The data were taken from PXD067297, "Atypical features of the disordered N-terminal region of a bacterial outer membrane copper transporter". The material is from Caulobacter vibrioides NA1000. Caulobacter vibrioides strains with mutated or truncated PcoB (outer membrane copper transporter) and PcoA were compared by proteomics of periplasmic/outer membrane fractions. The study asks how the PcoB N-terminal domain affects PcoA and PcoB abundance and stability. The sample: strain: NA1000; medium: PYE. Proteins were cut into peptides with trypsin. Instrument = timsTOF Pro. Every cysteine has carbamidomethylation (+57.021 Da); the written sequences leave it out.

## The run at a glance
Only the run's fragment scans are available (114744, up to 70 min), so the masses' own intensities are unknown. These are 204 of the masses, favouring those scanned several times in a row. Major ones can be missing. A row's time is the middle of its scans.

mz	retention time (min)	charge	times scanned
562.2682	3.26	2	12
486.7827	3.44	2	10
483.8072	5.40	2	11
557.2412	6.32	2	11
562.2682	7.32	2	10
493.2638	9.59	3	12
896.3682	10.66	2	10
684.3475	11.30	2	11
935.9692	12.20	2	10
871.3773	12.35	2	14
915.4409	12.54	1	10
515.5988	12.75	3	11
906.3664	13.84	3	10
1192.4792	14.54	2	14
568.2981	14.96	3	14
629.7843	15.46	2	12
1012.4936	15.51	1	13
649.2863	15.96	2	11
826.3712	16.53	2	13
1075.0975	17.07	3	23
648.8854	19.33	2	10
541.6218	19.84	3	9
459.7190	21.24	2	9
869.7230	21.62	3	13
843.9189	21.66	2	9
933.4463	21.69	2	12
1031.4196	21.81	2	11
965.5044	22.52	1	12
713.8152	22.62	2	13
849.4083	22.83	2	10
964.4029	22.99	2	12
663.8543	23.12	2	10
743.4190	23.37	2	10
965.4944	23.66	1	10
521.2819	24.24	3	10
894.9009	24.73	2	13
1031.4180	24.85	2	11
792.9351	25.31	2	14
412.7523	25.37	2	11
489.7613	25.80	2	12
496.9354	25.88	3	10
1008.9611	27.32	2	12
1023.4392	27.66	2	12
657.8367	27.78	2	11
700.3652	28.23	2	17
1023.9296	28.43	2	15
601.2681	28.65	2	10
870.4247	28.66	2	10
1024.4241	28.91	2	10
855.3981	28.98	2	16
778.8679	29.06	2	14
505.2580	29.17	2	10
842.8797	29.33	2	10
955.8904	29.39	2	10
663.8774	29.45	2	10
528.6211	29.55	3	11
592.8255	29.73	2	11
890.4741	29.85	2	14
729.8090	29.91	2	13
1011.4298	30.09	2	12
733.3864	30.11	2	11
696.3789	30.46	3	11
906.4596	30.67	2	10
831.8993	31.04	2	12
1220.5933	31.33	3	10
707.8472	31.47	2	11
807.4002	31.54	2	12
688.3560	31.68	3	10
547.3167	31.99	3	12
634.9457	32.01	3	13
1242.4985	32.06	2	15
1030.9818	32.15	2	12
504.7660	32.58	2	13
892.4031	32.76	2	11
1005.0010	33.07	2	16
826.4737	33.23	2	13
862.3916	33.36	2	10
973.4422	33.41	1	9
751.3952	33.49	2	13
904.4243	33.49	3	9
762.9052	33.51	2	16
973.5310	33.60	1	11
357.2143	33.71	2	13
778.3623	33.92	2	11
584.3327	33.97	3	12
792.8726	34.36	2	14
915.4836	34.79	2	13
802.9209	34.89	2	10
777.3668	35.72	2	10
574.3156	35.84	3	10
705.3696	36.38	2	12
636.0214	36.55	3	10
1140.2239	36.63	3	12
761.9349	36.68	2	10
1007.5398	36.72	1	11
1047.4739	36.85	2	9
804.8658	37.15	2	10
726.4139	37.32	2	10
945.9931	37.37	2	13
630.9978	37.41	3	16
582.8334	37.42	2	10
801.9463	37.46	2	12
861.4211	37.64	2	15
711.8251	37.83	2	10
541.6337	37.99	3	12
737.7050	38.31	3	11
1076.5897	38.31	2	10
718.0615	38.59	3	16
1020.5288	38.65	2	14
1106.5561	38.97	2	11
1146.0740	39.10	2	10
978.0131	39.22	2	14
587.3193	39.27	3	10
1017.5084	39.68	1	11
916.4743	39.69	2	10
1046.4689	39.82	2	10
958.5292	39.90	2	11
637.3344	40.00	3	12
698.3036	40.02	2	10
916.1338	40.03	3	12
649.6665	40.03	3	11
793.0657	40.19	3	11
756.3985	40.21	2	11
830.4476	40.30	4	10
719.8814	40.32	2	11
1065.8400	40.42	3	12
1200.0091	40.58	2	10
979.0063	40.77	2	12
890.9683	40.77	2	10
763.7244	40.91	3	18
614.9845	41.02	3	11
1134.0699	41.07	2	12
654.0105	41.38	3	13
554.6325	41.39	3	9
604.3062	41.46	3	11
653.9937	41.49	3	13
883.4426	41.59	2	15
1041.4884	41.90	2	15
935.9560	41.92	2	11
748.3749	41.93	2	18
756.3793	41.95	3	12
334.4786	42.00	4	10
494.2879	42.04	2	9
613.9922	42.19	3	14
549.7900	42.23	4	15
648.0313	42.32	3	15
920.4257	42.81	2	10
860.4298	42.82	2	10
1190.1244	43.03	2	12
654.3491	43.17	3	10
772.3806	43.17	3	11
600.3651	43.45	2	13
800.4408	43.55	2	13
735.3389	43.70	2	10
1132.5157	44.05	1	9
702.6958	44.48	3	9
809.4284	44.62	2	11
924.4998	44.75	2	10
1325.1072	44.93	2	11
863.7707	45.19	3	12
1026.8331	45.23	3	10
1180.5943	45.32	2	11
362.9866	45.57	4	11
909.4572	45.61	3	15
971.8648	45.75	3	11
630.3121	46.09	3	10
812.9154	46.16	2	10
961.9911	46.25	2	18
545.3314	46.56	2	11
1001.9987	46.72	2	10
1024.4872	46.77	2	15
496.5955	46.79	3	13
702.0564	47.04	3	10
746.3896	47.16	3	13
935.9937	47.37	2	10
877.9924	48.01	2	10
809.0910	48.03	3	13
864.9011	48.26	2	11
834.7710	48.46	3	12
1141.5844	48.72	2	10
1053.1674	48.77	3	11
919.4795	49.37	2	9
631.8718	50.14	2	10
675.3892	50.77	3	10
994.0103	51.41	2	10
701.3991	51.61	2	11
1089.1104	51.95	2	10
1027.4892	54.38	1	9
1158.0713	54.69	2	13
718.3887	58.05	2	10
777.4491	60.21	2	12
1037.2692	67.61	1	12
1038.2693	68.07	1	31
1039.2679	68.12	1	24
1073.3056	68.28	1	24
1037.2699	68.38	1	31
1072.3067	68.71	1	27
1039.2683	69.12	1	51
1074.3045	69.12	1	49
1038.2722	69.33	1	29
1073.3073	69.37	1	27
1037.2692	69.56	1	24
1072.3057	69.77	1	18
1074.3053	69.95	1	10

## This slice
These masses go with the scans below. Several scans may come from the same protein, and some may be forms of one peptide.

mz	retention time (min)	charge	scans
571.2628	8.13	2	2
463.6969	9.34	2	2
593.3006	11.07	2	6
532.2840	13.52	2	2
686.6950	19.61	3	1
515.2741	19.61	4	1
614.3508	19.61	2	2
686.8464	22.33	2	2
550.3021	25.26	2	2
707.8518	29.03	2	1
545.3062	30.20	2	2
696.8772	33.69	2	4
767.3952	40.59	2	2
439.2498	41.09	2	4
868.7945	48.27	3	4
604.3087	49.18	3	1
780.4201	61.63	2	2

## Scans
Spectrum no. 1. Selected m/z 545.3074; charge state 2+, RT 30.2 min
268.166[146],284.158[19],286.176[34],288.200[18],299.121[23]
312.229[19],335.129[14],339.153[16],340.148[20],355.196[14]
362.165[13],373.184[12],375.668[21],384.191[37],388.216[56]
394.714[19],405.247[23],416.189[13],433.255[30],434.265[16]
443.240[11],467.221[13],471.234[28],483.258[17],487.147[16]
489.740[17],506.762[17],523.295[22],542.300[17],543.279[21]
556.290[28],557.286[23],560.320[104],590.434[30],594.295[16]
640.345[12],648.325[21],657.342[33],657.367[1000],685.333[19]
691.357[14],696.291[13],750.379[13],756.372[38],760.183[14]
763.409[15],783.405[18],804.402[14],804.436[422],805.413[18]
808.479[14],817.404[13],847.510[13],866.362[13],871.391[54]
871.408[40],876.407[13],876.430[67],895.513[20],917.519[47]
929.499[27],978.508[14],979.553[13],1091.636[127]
First choice: ATIFPQSAVR
Confidence in the match: fairly confident, 90%
From: Tryptophan--tRNA ligase (trpS, Q9AC05)
Annotated peaks: 268.166 = b3-H2O+ | 286.176 = b3+ | 483.258 = int. PQSAV | 542.300 = y5-H2O+ | 560.320 = y5+ | 640.345 = b6-H2O+ | 657.367 = y6+ | 804.436 = y7+ | 917.519 = y8+

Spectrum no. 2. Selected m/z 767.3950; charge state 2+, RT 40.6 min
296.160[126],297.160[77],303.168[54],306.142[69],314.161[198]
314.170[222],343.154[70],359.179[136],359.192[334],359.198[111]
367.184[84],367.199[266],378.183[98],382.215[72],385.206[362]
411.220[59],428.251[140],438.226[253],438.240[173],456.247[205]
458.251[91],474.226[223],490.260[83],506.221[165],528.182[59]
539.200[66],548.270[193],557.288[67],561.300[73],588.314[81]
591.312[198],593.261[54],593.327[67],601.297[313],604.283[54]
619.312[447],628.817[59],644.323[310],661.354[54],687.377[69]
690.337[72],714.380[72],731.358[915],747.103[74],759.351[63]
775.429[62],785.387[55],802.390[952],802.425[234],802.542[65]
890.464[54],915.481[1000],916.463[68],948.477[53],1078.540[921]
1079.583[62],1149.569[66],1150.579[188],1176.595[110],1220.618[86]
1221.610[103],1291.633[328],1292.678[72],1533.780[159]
First choice: EIAAAYIASGLDPDK
Confidence in the match: confident, 99%
From: Tryptophan--tRNA ligase (trpS, Q9AC05)
Annotated peaks: 296.160 = b3-H2O+ | 306.142 = int. AAY | 314.170 = b3+ | 359.192 = y3+ | 367.199 = b4-H2O+ | 385.206 = b4+ | 428.251 = a5+ | 438.240 = b5-H2O+ | 456.247 = b5+ | 458.251 = y9++ | 474.226 = y4+ | 591.312 = a6+ | 601.297 = b6-H2O+ | 619.312 = b6+ | 644.323 = y6+ | 714.380 = b7-H2O+ | 731.358 = y7+ | 802.390 = y8+ | 890.464 = b9+ | 915.481 = y9+ | 1078.540 = y10+ | 1149.569 = y11+ | 1220.618 = y12+ | 1291.633 = y13+ | 1533.780 = precursor+

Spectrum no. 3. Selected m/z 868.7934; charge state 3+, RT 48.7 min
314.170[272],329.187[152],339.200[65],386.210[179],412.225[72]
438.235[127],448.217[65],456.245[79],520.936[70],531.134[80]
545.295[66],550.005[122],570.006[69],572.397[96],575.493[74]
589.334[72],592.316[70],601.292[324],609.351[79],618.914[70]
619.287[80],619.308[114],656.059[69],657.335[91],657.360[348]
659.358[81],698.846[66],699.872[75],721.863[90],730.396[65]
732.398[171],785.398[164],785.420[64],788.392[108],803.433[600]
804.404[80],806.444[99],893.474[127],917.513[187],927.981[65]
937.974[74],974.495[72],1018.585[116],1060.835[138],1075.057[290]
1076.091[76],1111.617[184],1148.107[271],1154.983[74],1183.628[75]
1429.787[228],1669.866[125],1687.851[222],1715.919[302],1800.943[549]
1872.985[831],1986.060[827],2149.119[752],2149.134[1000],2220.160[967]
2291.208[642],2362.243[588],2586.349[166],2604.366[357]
Compared with scan 2, the neutral mass is about 1070.58 Da heavier. Recurring here: scan 2's b3+, b5+ and b6+. Moved by the same mass: scan 2's y3+ to 1429.787 (y13+ here), y8+ to 1872.985 (y18+ here), y9+ to 1986.060 (y19+ here), y10+ to 2149.134 (y20+ here), y11+ to 2220.160 (y21+ here).
First choice: EIAAAYIASGLDPDKATIFPQSAVR
Confidence in the match: confident, 99%
From: Tryptophan--tRNA ligase (trpS, Q9AC05)
Annotated peaks: 314.170 = b3+ | 329.187 = y6++ | 438.235 = b5-H2O+ | 456.245 = b5+ | 601.292 = b6-H2O+ | 609.351 = y11++ | 619.308 = b6+ | 657.360 = y6+ | 732.398 = b7+ | 785.398 = b16-NH3++ | 785.420 = b8-H2O+ | 803.433 = b8+ | 917.513 = y8+ | 927.981 = y18-H2O++ | 974.495 = b19++ | 1018.585 = y9+ | 1075.057 = y20++ | 1429.787 = y13+ | 1669.866 = b17-H2O+ | 1687.851 = b17+ | 1800.943 = b18+ | 1872.985 = y18+ | 1986.060 = y19+ | 2149.134 = y20+ | 2220.160 = y21+ | 2291.208 = y22+ | 2362.243 = y23+ | 2604.366 = precursor+

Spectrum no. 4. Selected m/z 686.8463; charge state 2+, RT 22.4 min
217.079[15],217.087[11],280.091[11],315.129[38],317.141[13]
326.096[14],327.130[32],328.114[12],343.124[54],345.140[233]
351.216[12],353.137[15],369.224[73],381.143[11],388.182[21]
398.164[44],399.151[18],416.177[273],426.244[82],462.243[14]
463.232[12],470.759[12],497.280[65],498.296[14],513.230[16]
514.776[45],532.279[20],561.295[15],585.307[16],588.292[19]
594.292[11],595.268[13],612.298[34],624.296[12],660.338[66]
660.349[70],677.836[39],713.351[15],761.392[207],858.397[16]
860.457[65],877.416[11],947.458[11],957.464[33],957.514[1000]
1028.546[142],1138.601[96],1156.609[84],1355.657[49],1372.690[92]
First choice: TDQAPVTYAGPPR
Confidence in the match: confident, 99%
From: Tryptophan--tRNA ligase (trpS, Q9AC05)
Annotated peaks: 217.079 = b2+ | 315.129 = int. DQA | 317.141 = a3+ | 327.130 = b3-H2O+ | 328.114 = b3-NH3+ | 345.140 = b3+ | 369.224 = y3+ | 388.182 = a4+ | 398.164 = b4-H2O+ | 399.151 = b4-NH3+ | 416.177 = b4+ | 426.244 = y4+ | 497.280 = y5+ | 513.230 = b5+ | 514.776 = y10++ | 532.279 = int. PVTYA | 594.292 = b6-H2O+ | 595.268 = b6-NH3+ | 612.298 = b6+ | 660.349 = y6+ | 677.836 = precursor-H2O++ | 713.351 = b7+ | 761.392 = y7+ | 858.397 = b8-H2O+ | 860.457 = y8+ | 957.514 = y9+ | 1028.546 = y10+ | 1138.601 = y11-H2O+ | 1156.609 = y11+ | 1372.690 = precursor+

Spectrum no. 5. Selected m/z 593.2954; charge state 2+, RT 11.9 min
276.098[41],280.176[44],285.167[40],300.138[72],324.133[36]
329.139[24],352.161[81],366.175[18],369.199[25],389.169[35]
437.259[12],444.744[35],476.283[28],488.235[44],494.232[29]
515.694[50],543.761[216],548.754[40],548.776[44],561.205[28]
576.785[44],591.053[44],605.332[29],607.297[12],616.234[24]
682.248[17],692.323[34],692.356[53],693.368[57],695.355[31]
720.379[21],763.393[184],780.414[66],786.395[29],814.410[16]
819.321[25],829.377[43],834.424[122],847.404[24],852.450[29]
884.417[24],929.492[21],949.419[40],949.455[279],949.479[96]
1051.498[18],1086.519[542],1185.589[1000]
First choice: VHDAASESLTR
Confidence in the match: confident, 99%
From: histidine kinase (CCNA_02606, A0A0H3CCJ6)
Annotated peaks: 352.161 = b3+ | 476.283 = y4+ | 494.232 = b5+ | 543.761 = y10++ | 605.332 = y5+ | 692.356 = y6+ | 763.393 = y7+ | 834.424 = y8+ | 949.455 = y9+ | 1086.519 = y10+ | 1185.589 = precursor+

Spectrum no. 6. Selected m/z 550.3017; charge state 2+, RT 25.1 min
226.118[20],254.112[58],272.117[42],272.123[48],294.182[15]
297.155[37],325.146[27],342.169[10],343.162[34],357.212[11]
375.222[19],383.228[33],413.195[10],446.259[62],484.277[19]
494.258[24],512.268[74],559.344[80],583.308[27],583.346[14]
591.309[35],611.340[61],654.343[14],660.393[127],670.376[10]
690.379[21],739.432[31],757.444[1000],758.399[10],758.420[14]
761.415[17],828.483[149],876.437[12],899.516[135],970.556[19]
First choice: EAAAPTLAEVK
Confidence in the match: confident, 99%
From: Tryptophan--tRNA ligase (trpS, Q9AC05)
Annotated peaks: 254.112 = b3-H2O+ | 272.123 = b3+ | 325.146 = b4-H2O+ | 343.162 = b4+ | 357.212 = y3-H2O+ | 375.222 = y3+ | 383.228 = int. APTL | 446.259 = y4+ | 512.268 = int. PTLAE | 559.344 = y5+ | 611.340 = int. PTLAEV | 654.343 = b7+ | 660.393 = y6+ | 739.432 = y7-H2O+ | 757.444 = y7+ | 828.483 = y8+ | 899.516 = y9+ | 970.556 = y10+

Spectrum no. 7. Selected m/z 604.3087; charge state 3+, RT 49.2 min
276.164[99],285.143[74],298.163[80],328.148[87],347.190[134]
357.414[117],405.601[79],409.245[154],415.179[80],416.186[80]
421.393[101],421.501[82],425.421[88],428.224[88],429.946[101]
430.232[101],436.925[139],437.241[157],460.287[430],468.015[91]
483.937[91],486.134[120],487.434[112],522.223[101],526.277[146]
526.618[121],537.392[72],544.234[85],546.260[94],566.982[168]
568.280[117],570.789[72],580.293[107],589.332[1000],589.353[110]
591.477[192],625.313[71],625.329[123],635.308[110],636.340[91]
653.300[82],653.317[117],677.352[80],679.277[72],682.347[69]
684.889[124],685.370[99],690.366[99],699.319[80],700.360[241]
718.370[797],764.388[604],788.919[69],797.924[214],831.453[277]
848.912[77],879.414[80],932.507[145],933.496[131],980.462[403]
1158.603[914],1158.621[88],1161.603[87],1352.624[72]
First choice: TDPEPLPETIEELATR
Confidence in the match: confident, 99%
From: Tryptophan--tRNA ligase (trpS, Q9AC05)
Annotated peaks: 276.164 = y2+ | 437.241 = int. PEPL | 460.287 = y4+ | 522.223 = b5-H2O+ | 570.789 = y10-H2O++ | 589.332 = y5+ | 635.308 = b6-H2O+ | 636.340 = y11++ | 653.317 = b6+ | 699.319 = int. PETIEE | 700.360 = y6-H2O+ | 718.370 = y6+ | 788.919 = y14-H2O++ | 797.924 = y14++ | 831.453 = y7+ | 879.414 = b8+ | 932.507 = y8+ | 980.462 = b9+ | 1158.603 = y10+

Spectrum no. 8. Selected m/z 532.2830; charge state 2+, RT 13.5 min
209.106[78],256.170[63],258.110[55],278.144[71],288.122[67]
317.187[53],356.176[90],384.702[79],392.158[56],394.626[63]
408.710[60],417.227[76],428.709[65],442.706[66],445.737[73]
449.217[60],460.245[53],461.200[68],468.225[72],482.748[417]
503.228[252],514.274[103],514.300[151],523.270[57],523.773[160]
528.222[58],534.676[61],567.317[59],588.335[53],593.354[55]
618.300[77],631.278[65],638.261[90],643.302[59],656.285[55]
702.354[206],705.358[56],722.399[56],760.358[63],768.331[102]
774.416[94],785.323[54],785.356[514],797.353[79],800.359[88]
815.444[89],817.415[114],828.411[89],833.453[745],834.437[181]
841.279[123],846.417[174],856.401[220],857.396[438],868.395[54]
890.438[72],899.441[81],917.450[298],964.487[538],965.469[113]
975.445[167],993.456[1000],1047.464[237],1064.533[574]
First choice: VMSLRDGSAK
Confidence in the match: confident, 99%
From: Tryptophan--tRNA ligase (trpS, Q9AC05)
Annotated peaks: 408.710 = y8-NH3++ | 417.227 = y8++ | 482.748 = y9++ | 523.270 = precursor-H2O++ | 523.773 = precursor-NH3++ | 702.354 = b6+ | 815.444 = y8-H2O+ | 828.411 = b8-H2O+ | 833.453 = y8+ | 846.417 = b8+ | 899.441 = b9-H2O+ | 917.450 = b9+ | 964.487 = y9+

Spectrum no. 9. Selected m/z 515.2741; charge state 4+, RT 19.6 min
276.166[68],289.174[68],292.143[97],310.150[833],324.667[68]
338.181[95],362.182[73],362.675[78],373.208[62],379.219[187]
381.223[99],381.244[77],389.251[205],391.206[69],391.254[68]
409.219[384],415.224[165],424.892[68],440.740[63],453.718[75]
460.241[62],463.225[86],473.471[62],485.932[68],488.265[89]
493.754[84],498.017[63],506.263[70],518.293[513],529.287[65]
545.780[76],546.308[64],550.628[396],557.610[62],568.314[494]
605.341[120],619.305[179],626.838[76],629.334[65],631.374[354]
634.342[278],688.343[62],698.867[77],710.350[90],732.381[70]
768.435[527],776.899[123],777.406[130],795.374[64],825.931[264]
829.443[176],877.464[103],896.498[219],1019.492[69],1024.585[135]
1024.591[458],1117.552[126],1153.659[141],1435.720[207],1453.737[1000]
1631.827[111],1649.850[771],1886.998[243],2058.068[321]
First choice: ATHVPVGEDQKQHLELTR
Confidence in the match: confident, 99%
From: Tryptophan--tRNA ligase (trpS, Q9AC05)
Annotated peaks: 276.166 = y2+ | 292.143 = b3-H2O+ | 310.150 = b3+ | 338.181 = int. THV | 381.223 = a4+ | 389.251 = y3+ | 391.206 = b4-H2O+ | 409.219 = b4+ | 453.718 = b9++ | 488.265 = b5-H2O+ | 518.293 = y4+ | 550.628 = y14+++ | 568.314 = y9-NH3++ | 605.341 = b6+ | 629.334 = y16+++ | 631.374 = y5+ | 634.342 = y10++ | 698.867 = y11++ | 768.435 = y6+ | 776.899 = y13++ | 777.406 = y13++ isotope | 896.498 = y7+ | 1024.591 = y8+ | 1435.720 = y12-H2O+ | 1453.737 = y12+ | 1649.850 = y14+ | 2058.068 = precursor+

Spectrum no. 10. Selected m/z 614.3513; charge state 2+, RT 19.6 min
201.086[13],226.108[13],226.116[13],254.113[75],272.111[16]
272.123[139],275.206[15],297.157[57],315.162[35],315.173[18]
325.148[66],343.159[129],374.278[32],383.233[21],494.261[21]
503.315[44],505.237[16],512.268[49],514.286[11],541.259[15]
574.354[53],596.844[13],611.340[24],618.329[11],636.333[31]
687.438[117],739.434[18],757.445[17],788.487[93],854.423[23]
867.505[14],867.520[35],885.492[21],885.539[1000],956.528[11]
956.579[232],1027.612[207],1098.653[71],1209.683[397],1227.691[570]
Compared with scan 6, the neutral mass is about 128.10 Da heavier. Recurring here: that scan's b3+ and b4+. Moved by the same mass: that scan's y3+ to 503.315 (y4+ here), y4+ to 574.354 (y5+ here), y5+ to 687.438 (y6+ here), y6+ to 788.487 (y7+ here), y7+ to 885.539 (y8+ here).
First choice: EAAAPTLAEVKK
Confidence in the match: confident, 99%
From: Tryptophan--tRNA ligase (trpS, Q9AC05)
Annotated peaks: 201.086 = b2+ | 254.113 = b3-H2O+ | 272.123 = b3+ | 275.206 = y2+ | 325.148 = b4-H2O+ | 343.159 = b4+ | 374.278 = y3+ | 503.315 = y4+ | 512.268 = int. PTLAE | 541.259 = b6+ | 574.354 = y5+ | 611.340 = int. PTLAEV | 636.333 = b7-H2O+ | 687.438 = y6+ | 788.487 = y7+ | 854.423 = b9+ | 867.520 = y8-H2O+ | 885.539 = y8+ | 956.579 = y9+ | 1027.612 = y10+ | 1098.653 = y11+ | 1227.691 = precursor+

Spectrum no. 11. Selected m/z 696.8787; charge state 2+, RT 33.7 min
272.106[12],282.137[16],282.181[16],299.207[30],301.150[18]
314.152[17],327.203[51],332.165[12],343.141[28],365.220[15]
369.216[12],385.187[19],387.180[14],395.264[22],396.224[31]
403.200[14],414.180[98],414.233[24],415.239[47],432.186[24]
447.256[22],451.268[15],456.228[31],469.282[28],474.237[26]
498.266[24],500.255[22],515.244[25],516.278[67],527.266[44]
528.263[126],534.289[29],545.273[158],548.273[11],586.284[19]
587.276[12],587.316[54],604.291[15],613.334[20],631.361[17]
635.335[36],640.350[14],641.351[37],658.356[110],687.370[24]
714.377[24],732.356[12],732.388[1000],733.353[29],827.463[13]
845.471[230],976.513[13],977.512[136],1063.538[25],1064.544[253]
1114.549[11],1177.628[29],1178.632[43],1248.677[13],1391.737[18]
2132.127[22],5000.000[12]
First choice: not identified
Part of the spectrum fits: AAALSMIPTSTGAAK [z=2] - 327.203 = b4+ | 414.233 = b5+ | 447.256 = y5+ | 534.289 = y6+ | 545.273 = b6+ | 635.335 = y7+ | 658.356 = b7+ | 732.388 = y8+ | 845.471 = y9+ | 976.513 = y10+ | 1063.538 = y11+

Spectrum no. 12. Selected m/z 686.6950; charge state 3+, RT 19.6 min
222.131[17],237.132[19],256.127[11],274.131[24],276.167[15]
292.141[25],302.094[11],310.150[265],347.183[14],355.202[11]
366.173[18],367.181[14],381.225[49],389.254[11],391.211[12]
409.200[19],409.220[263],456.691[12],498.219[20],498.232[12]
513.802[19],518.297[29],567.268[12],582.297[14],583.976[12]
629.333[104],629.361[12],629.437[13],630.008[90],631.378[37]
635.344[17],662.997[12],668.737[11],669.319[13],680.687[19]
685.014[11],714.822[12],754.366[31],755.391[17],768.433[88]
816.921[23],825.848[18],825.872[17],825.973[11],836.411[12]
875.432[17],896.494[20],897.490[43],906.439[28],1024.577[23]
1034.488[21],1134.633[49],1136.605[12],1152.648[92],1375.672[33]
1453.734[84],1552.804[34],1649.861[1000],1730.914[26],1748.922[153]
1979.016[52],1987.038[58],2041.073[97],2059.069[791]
Same neutral mass as scan 9, in a different charge state and at about the same time. The peaks in common include scan 9's y4+, y5+, y6+, y7+, y8+, y12+, y14+ and y16+++.
First choice: ATHVPVGEDQKQHLELTR
Confidence in the match: confident, 99%
From: Tryptophan--tRNA ligase (trpS, Q9AC05)
Annotated peaks: 276.167 = y2+ | 292.141 = b3-H2O+ | 310.150 = b3+ | 381.225 = a4+ | 389.254 = y3+ | 391.211 = b4-H2O+ | 409.220 = b4+ | 498.219 = int. PVGED | 518.297 = y4+ | 629.333 = y16+++ | 631.378 = y5+ | 680.687 = precursor-H2O+++ | 768.433 = y6+ | 816.921 = y14-NH3++ | 896.494 = y7+ | 906.439 = b9+ | 1024.577 = y8+ | 1034.488 = b10+ | 1134.633 = y9-H2O+ | 1152.648 = y9+ | 1453.734 = y12+ | 1552.804 = y13+ | 1649.861 = y14+ | 1730.914 = y15-H2O+ | 1748.922 = y15+ | 1987.038 = y17+

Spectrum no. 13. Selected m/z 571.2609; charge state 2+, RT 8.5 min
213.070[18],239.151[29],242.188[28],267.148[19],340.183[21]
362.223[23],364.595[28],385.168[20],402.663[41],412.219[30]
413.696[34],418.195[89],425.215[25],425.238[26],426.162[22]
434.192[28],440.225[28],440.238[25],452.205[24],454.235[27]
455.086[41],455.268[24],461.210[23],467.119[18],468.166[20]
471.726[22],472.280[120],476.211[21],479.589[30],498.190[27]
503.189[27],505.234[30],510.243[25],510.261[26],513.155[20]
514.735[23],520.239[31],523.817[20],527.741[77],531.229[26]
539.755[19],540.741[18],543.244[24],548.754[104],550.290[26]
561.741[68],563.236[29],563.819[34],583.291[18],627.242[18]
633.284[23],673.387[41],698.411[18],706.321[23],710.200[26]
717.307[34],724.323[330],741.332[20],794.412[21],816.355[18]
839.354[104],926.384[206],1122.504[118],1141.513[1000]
First choice: SKSDPSDYSR
Confidence in the match: confident, 99%
From: Tryptophan--tRNA ligase (trpS, Q9AC05)
Annotated peaks: 418.195 = b4+ | 425.215 = y3+ | 527.741 = y9++ | 706.321 = y6-H2O+ | 717.307 = b7+ | 724.323 = y6+ | 839.354 = y7+ | 926.384 = y8+ | 1141.513 = precursor+

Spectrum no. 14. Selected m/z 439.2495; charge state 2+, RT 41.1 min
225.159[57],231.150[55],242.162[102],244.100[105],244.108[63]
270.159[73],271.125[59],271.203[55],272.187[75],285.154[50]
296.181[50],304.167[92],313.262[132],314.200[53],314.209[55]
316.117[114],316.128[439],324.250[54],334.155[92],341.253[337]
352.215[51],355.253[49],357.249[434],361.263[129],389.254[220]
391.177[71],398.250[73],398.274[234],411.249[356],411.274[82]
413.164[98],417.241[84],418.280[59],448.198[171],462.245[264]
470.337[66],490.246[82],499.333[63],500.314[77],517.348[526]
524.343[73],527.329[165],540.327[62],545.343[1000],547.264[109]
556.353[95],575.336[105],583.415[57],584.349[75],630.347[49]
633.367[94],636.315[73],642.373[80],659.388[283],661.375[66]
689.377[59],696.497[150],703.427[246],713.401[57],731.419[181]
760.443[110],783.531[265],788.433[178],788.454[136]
First choice: KLVGFWGA
Confidence in the match: confident, 99%
From: Tryptophan--tRNA ligase (trpS, Q9AC05)
Annotated peaks: 225.159 = b2-NH3+ | 304.167 = int. VGF | 313.262 = a3+ | 341.253 = b3+ | 391.177 = int. GFW | 398.274 = b4+ | 448.198 = int. GFWG | 490.246 = int. VGFW | 517.348 = a5+ | 527.329 = b5-H2O+ | 545.343 = b5+ | 636.315 = y6+ | 703.427 = a6+ | 713.401 = b6-H2O+ | 731.419 = b6+ | 760.443 = a7+ | 788.454 = b7+

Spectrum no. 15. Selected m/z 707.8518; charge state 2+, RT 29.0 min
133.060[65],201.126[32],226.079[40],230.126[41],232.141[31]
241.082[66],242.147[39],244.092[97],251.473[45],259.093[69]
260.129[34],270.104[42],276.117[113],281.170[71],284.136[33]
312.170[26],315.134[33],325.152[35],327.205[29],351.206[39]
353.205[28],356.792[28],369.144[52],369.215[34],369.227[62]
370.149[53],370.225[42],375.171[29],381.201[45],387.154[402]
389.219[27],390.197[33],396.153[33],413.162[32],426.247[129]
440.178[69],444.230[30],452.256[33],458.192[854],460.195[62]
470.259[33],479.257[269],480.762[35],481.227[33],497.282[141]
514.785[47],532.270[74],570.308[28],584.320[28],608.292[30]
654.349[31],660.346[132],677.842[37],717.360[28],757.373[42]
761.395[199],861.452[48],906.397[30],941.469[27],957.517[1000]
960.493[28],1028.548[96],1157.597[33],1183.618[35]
Against scan 4, the neutral mass is about 42.01 Da heavier. Recurring here: scan 4's y3+, y4+, y5+, y6+, y7+, y9+, y10+ and y10++. Moved by the same mass: scan 4's b2+ to 259.093, b3+ to 387.154, b4+ to 458.192.
First choice: [+42.0106]-TDQAPVTYAGPPR
Confidence in the match: confident, 99%
From: Tryptophan--tRNA ligase (trpS, Q9AC05)
Annotated peaks: 241.082 = b2-H2O+ | 244.092 = int. DQ | 259.093 = b2+ | 369.144 = b3-H2O+ | 369.215 = int. APVT | 369.227 = y3+ | 381.201 = y7++ | 387.154 = b3+ | 426.247 = y4+ | 440.178 = b4-H2O+ | 458.192 = b4+ | 470.259 = y9-H2O++ | 479.257 = y9++ | 497.282 = y5+ | 514.785 = y10++ | 660.346 = y6+ | 761.395 = y7+ | 957.517 = y9+ | 1028.548 = y10+

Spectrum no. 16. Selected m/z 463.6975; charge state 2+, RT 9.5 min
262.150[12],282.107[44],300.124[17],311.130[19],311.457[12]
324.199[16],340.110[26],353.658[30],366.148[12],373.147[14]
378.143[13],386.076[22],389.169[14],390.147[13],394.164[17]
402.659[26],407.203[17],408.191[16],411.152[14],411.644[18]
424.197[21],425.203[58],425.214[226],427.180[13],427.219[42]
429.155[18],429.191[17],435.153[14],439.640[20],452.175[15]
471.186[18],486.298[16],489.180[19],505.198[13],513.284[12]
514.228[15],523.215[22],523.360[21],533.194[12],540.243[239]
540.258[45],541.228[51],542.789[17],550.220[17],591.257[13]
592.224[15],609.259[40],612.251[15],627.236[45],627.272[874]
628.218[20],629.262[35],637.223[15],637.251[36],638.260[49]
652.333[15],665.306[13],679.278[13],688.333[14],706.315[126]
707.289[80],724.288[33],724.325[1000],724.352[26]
First choice: SDPSDYSR
Confidence in the match: confident, 99%
From: Tryptophan--tRNA ligase (trpS, Q9AC05)
Annotated peaks: 262.150 = y2+ | 282.107 = b3-H2O+ | 353.658 = y6-H2O++ | 407.203 = y3-H2O+ | 408.191 = y3-NH3+ | 425.214 = y3+ | 523.215 = y4-NH3+ | 540.243 = y4+ | 609.259 = y5-H2O+ | 627.272 = y5+ | 706.315 = y6-H2O+ | 724.325 = y6+

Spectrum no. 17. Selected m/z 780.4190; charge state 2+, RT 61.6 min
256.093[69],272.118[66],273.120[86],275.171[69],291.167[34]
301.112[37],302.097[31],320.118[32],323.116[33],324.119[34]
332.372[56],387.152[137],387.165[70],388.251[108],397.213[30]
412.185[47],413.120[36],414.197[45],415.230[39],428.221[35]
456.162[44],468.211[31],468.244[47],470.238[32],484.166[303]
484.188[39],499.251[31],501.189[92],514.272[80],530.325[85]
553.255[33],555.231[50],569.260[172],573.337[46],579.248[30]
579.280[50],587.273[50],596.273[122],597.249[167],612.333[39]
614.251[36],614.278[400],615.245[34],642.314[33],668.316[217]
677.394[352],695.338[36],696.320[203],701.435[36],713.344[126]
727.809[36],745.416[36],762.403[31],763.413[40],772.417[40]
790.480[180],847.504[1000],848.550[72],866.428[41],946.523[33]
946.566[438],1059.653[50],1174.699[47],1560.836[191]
First choice: AEADNLVGIFAALAGK
Confidence in the match: fairly confident, 90%
From: Tryptophan--tRNA ligase (trpS, Q9AC05)
Annotated peaks: 275.171 = y3+ | 301.112 = int. ADN | 387.152 = b4+ | 388.251 = y4+ | 414.197 = int. ADNL | 484.166 = b5-NH3+ | 501.189 = b5+ | 530.325 = y6+ | 596.273 = b6-H2O+ | 597.249 = b6-NH3+ | 614.278 = b6+ | 677.394 = y7+ | 695.338 = b7-H2O+ | 696.320 = b7-NH3+ | 713.344 = b7+ | 790.480 = y8+ | 847.504 = y9+ | 866.428 = b9-NH3+ | 946.566 = y10+ | 1059.653 = y11+

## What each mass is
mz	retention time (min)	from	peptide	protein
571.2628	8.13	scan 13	SKSDPSDYSR	trpS
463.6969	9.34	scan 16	SDPSDYSR	trpS
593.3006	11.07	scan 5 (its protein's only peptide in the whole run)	VHDAASESLTR	histidine kinase (A0A0H3CCJ6) (rests on one peptide)
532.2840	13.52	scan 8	VMSLRDGSAK	trpS
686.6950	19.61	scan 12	ATHVPVGEDQKQHLELTR	trpS
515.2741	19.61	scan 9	ATHVPVGEDQKQHLELTR	trpS
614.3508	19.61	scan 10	EAAAPTLAEVKK	trpS
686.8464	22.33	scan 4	TDQAPVTYAGPPR	trpS
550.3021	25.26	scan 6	EAAAPTLAEVK	trpS
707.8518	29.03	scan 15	[+42.0106]-TDQAPVTYAGPPR	trpS
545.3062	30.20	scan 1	ATIFPQSAVR	trpS
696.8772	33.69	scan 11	unknown	-
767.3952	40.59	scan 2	EIAAAYIASGLDPDK	trpS
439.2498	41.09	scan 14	KLVGFWGA	trpS
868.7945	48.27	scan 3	EIAAAYIASGLDPDKATIFPQSAVR	trpS
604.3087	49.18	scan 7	TDPEPLPETIEELATR	trpS
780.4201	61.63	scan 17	AEADNLVGIFAALAGK	trpS

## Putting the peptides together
- Scans 1, 2, 3, 4, 6, 7, 8, 9, 10, 12, 13, 14, 15, 16 and 17: 13 peptides of Tryptophan--tRNA ligase (trpS, Q9AC05). These scans cover residues 2-14, 71-95, 150-167, 197-206, 208-217, 236-267 and 326-344 of its 344 residues.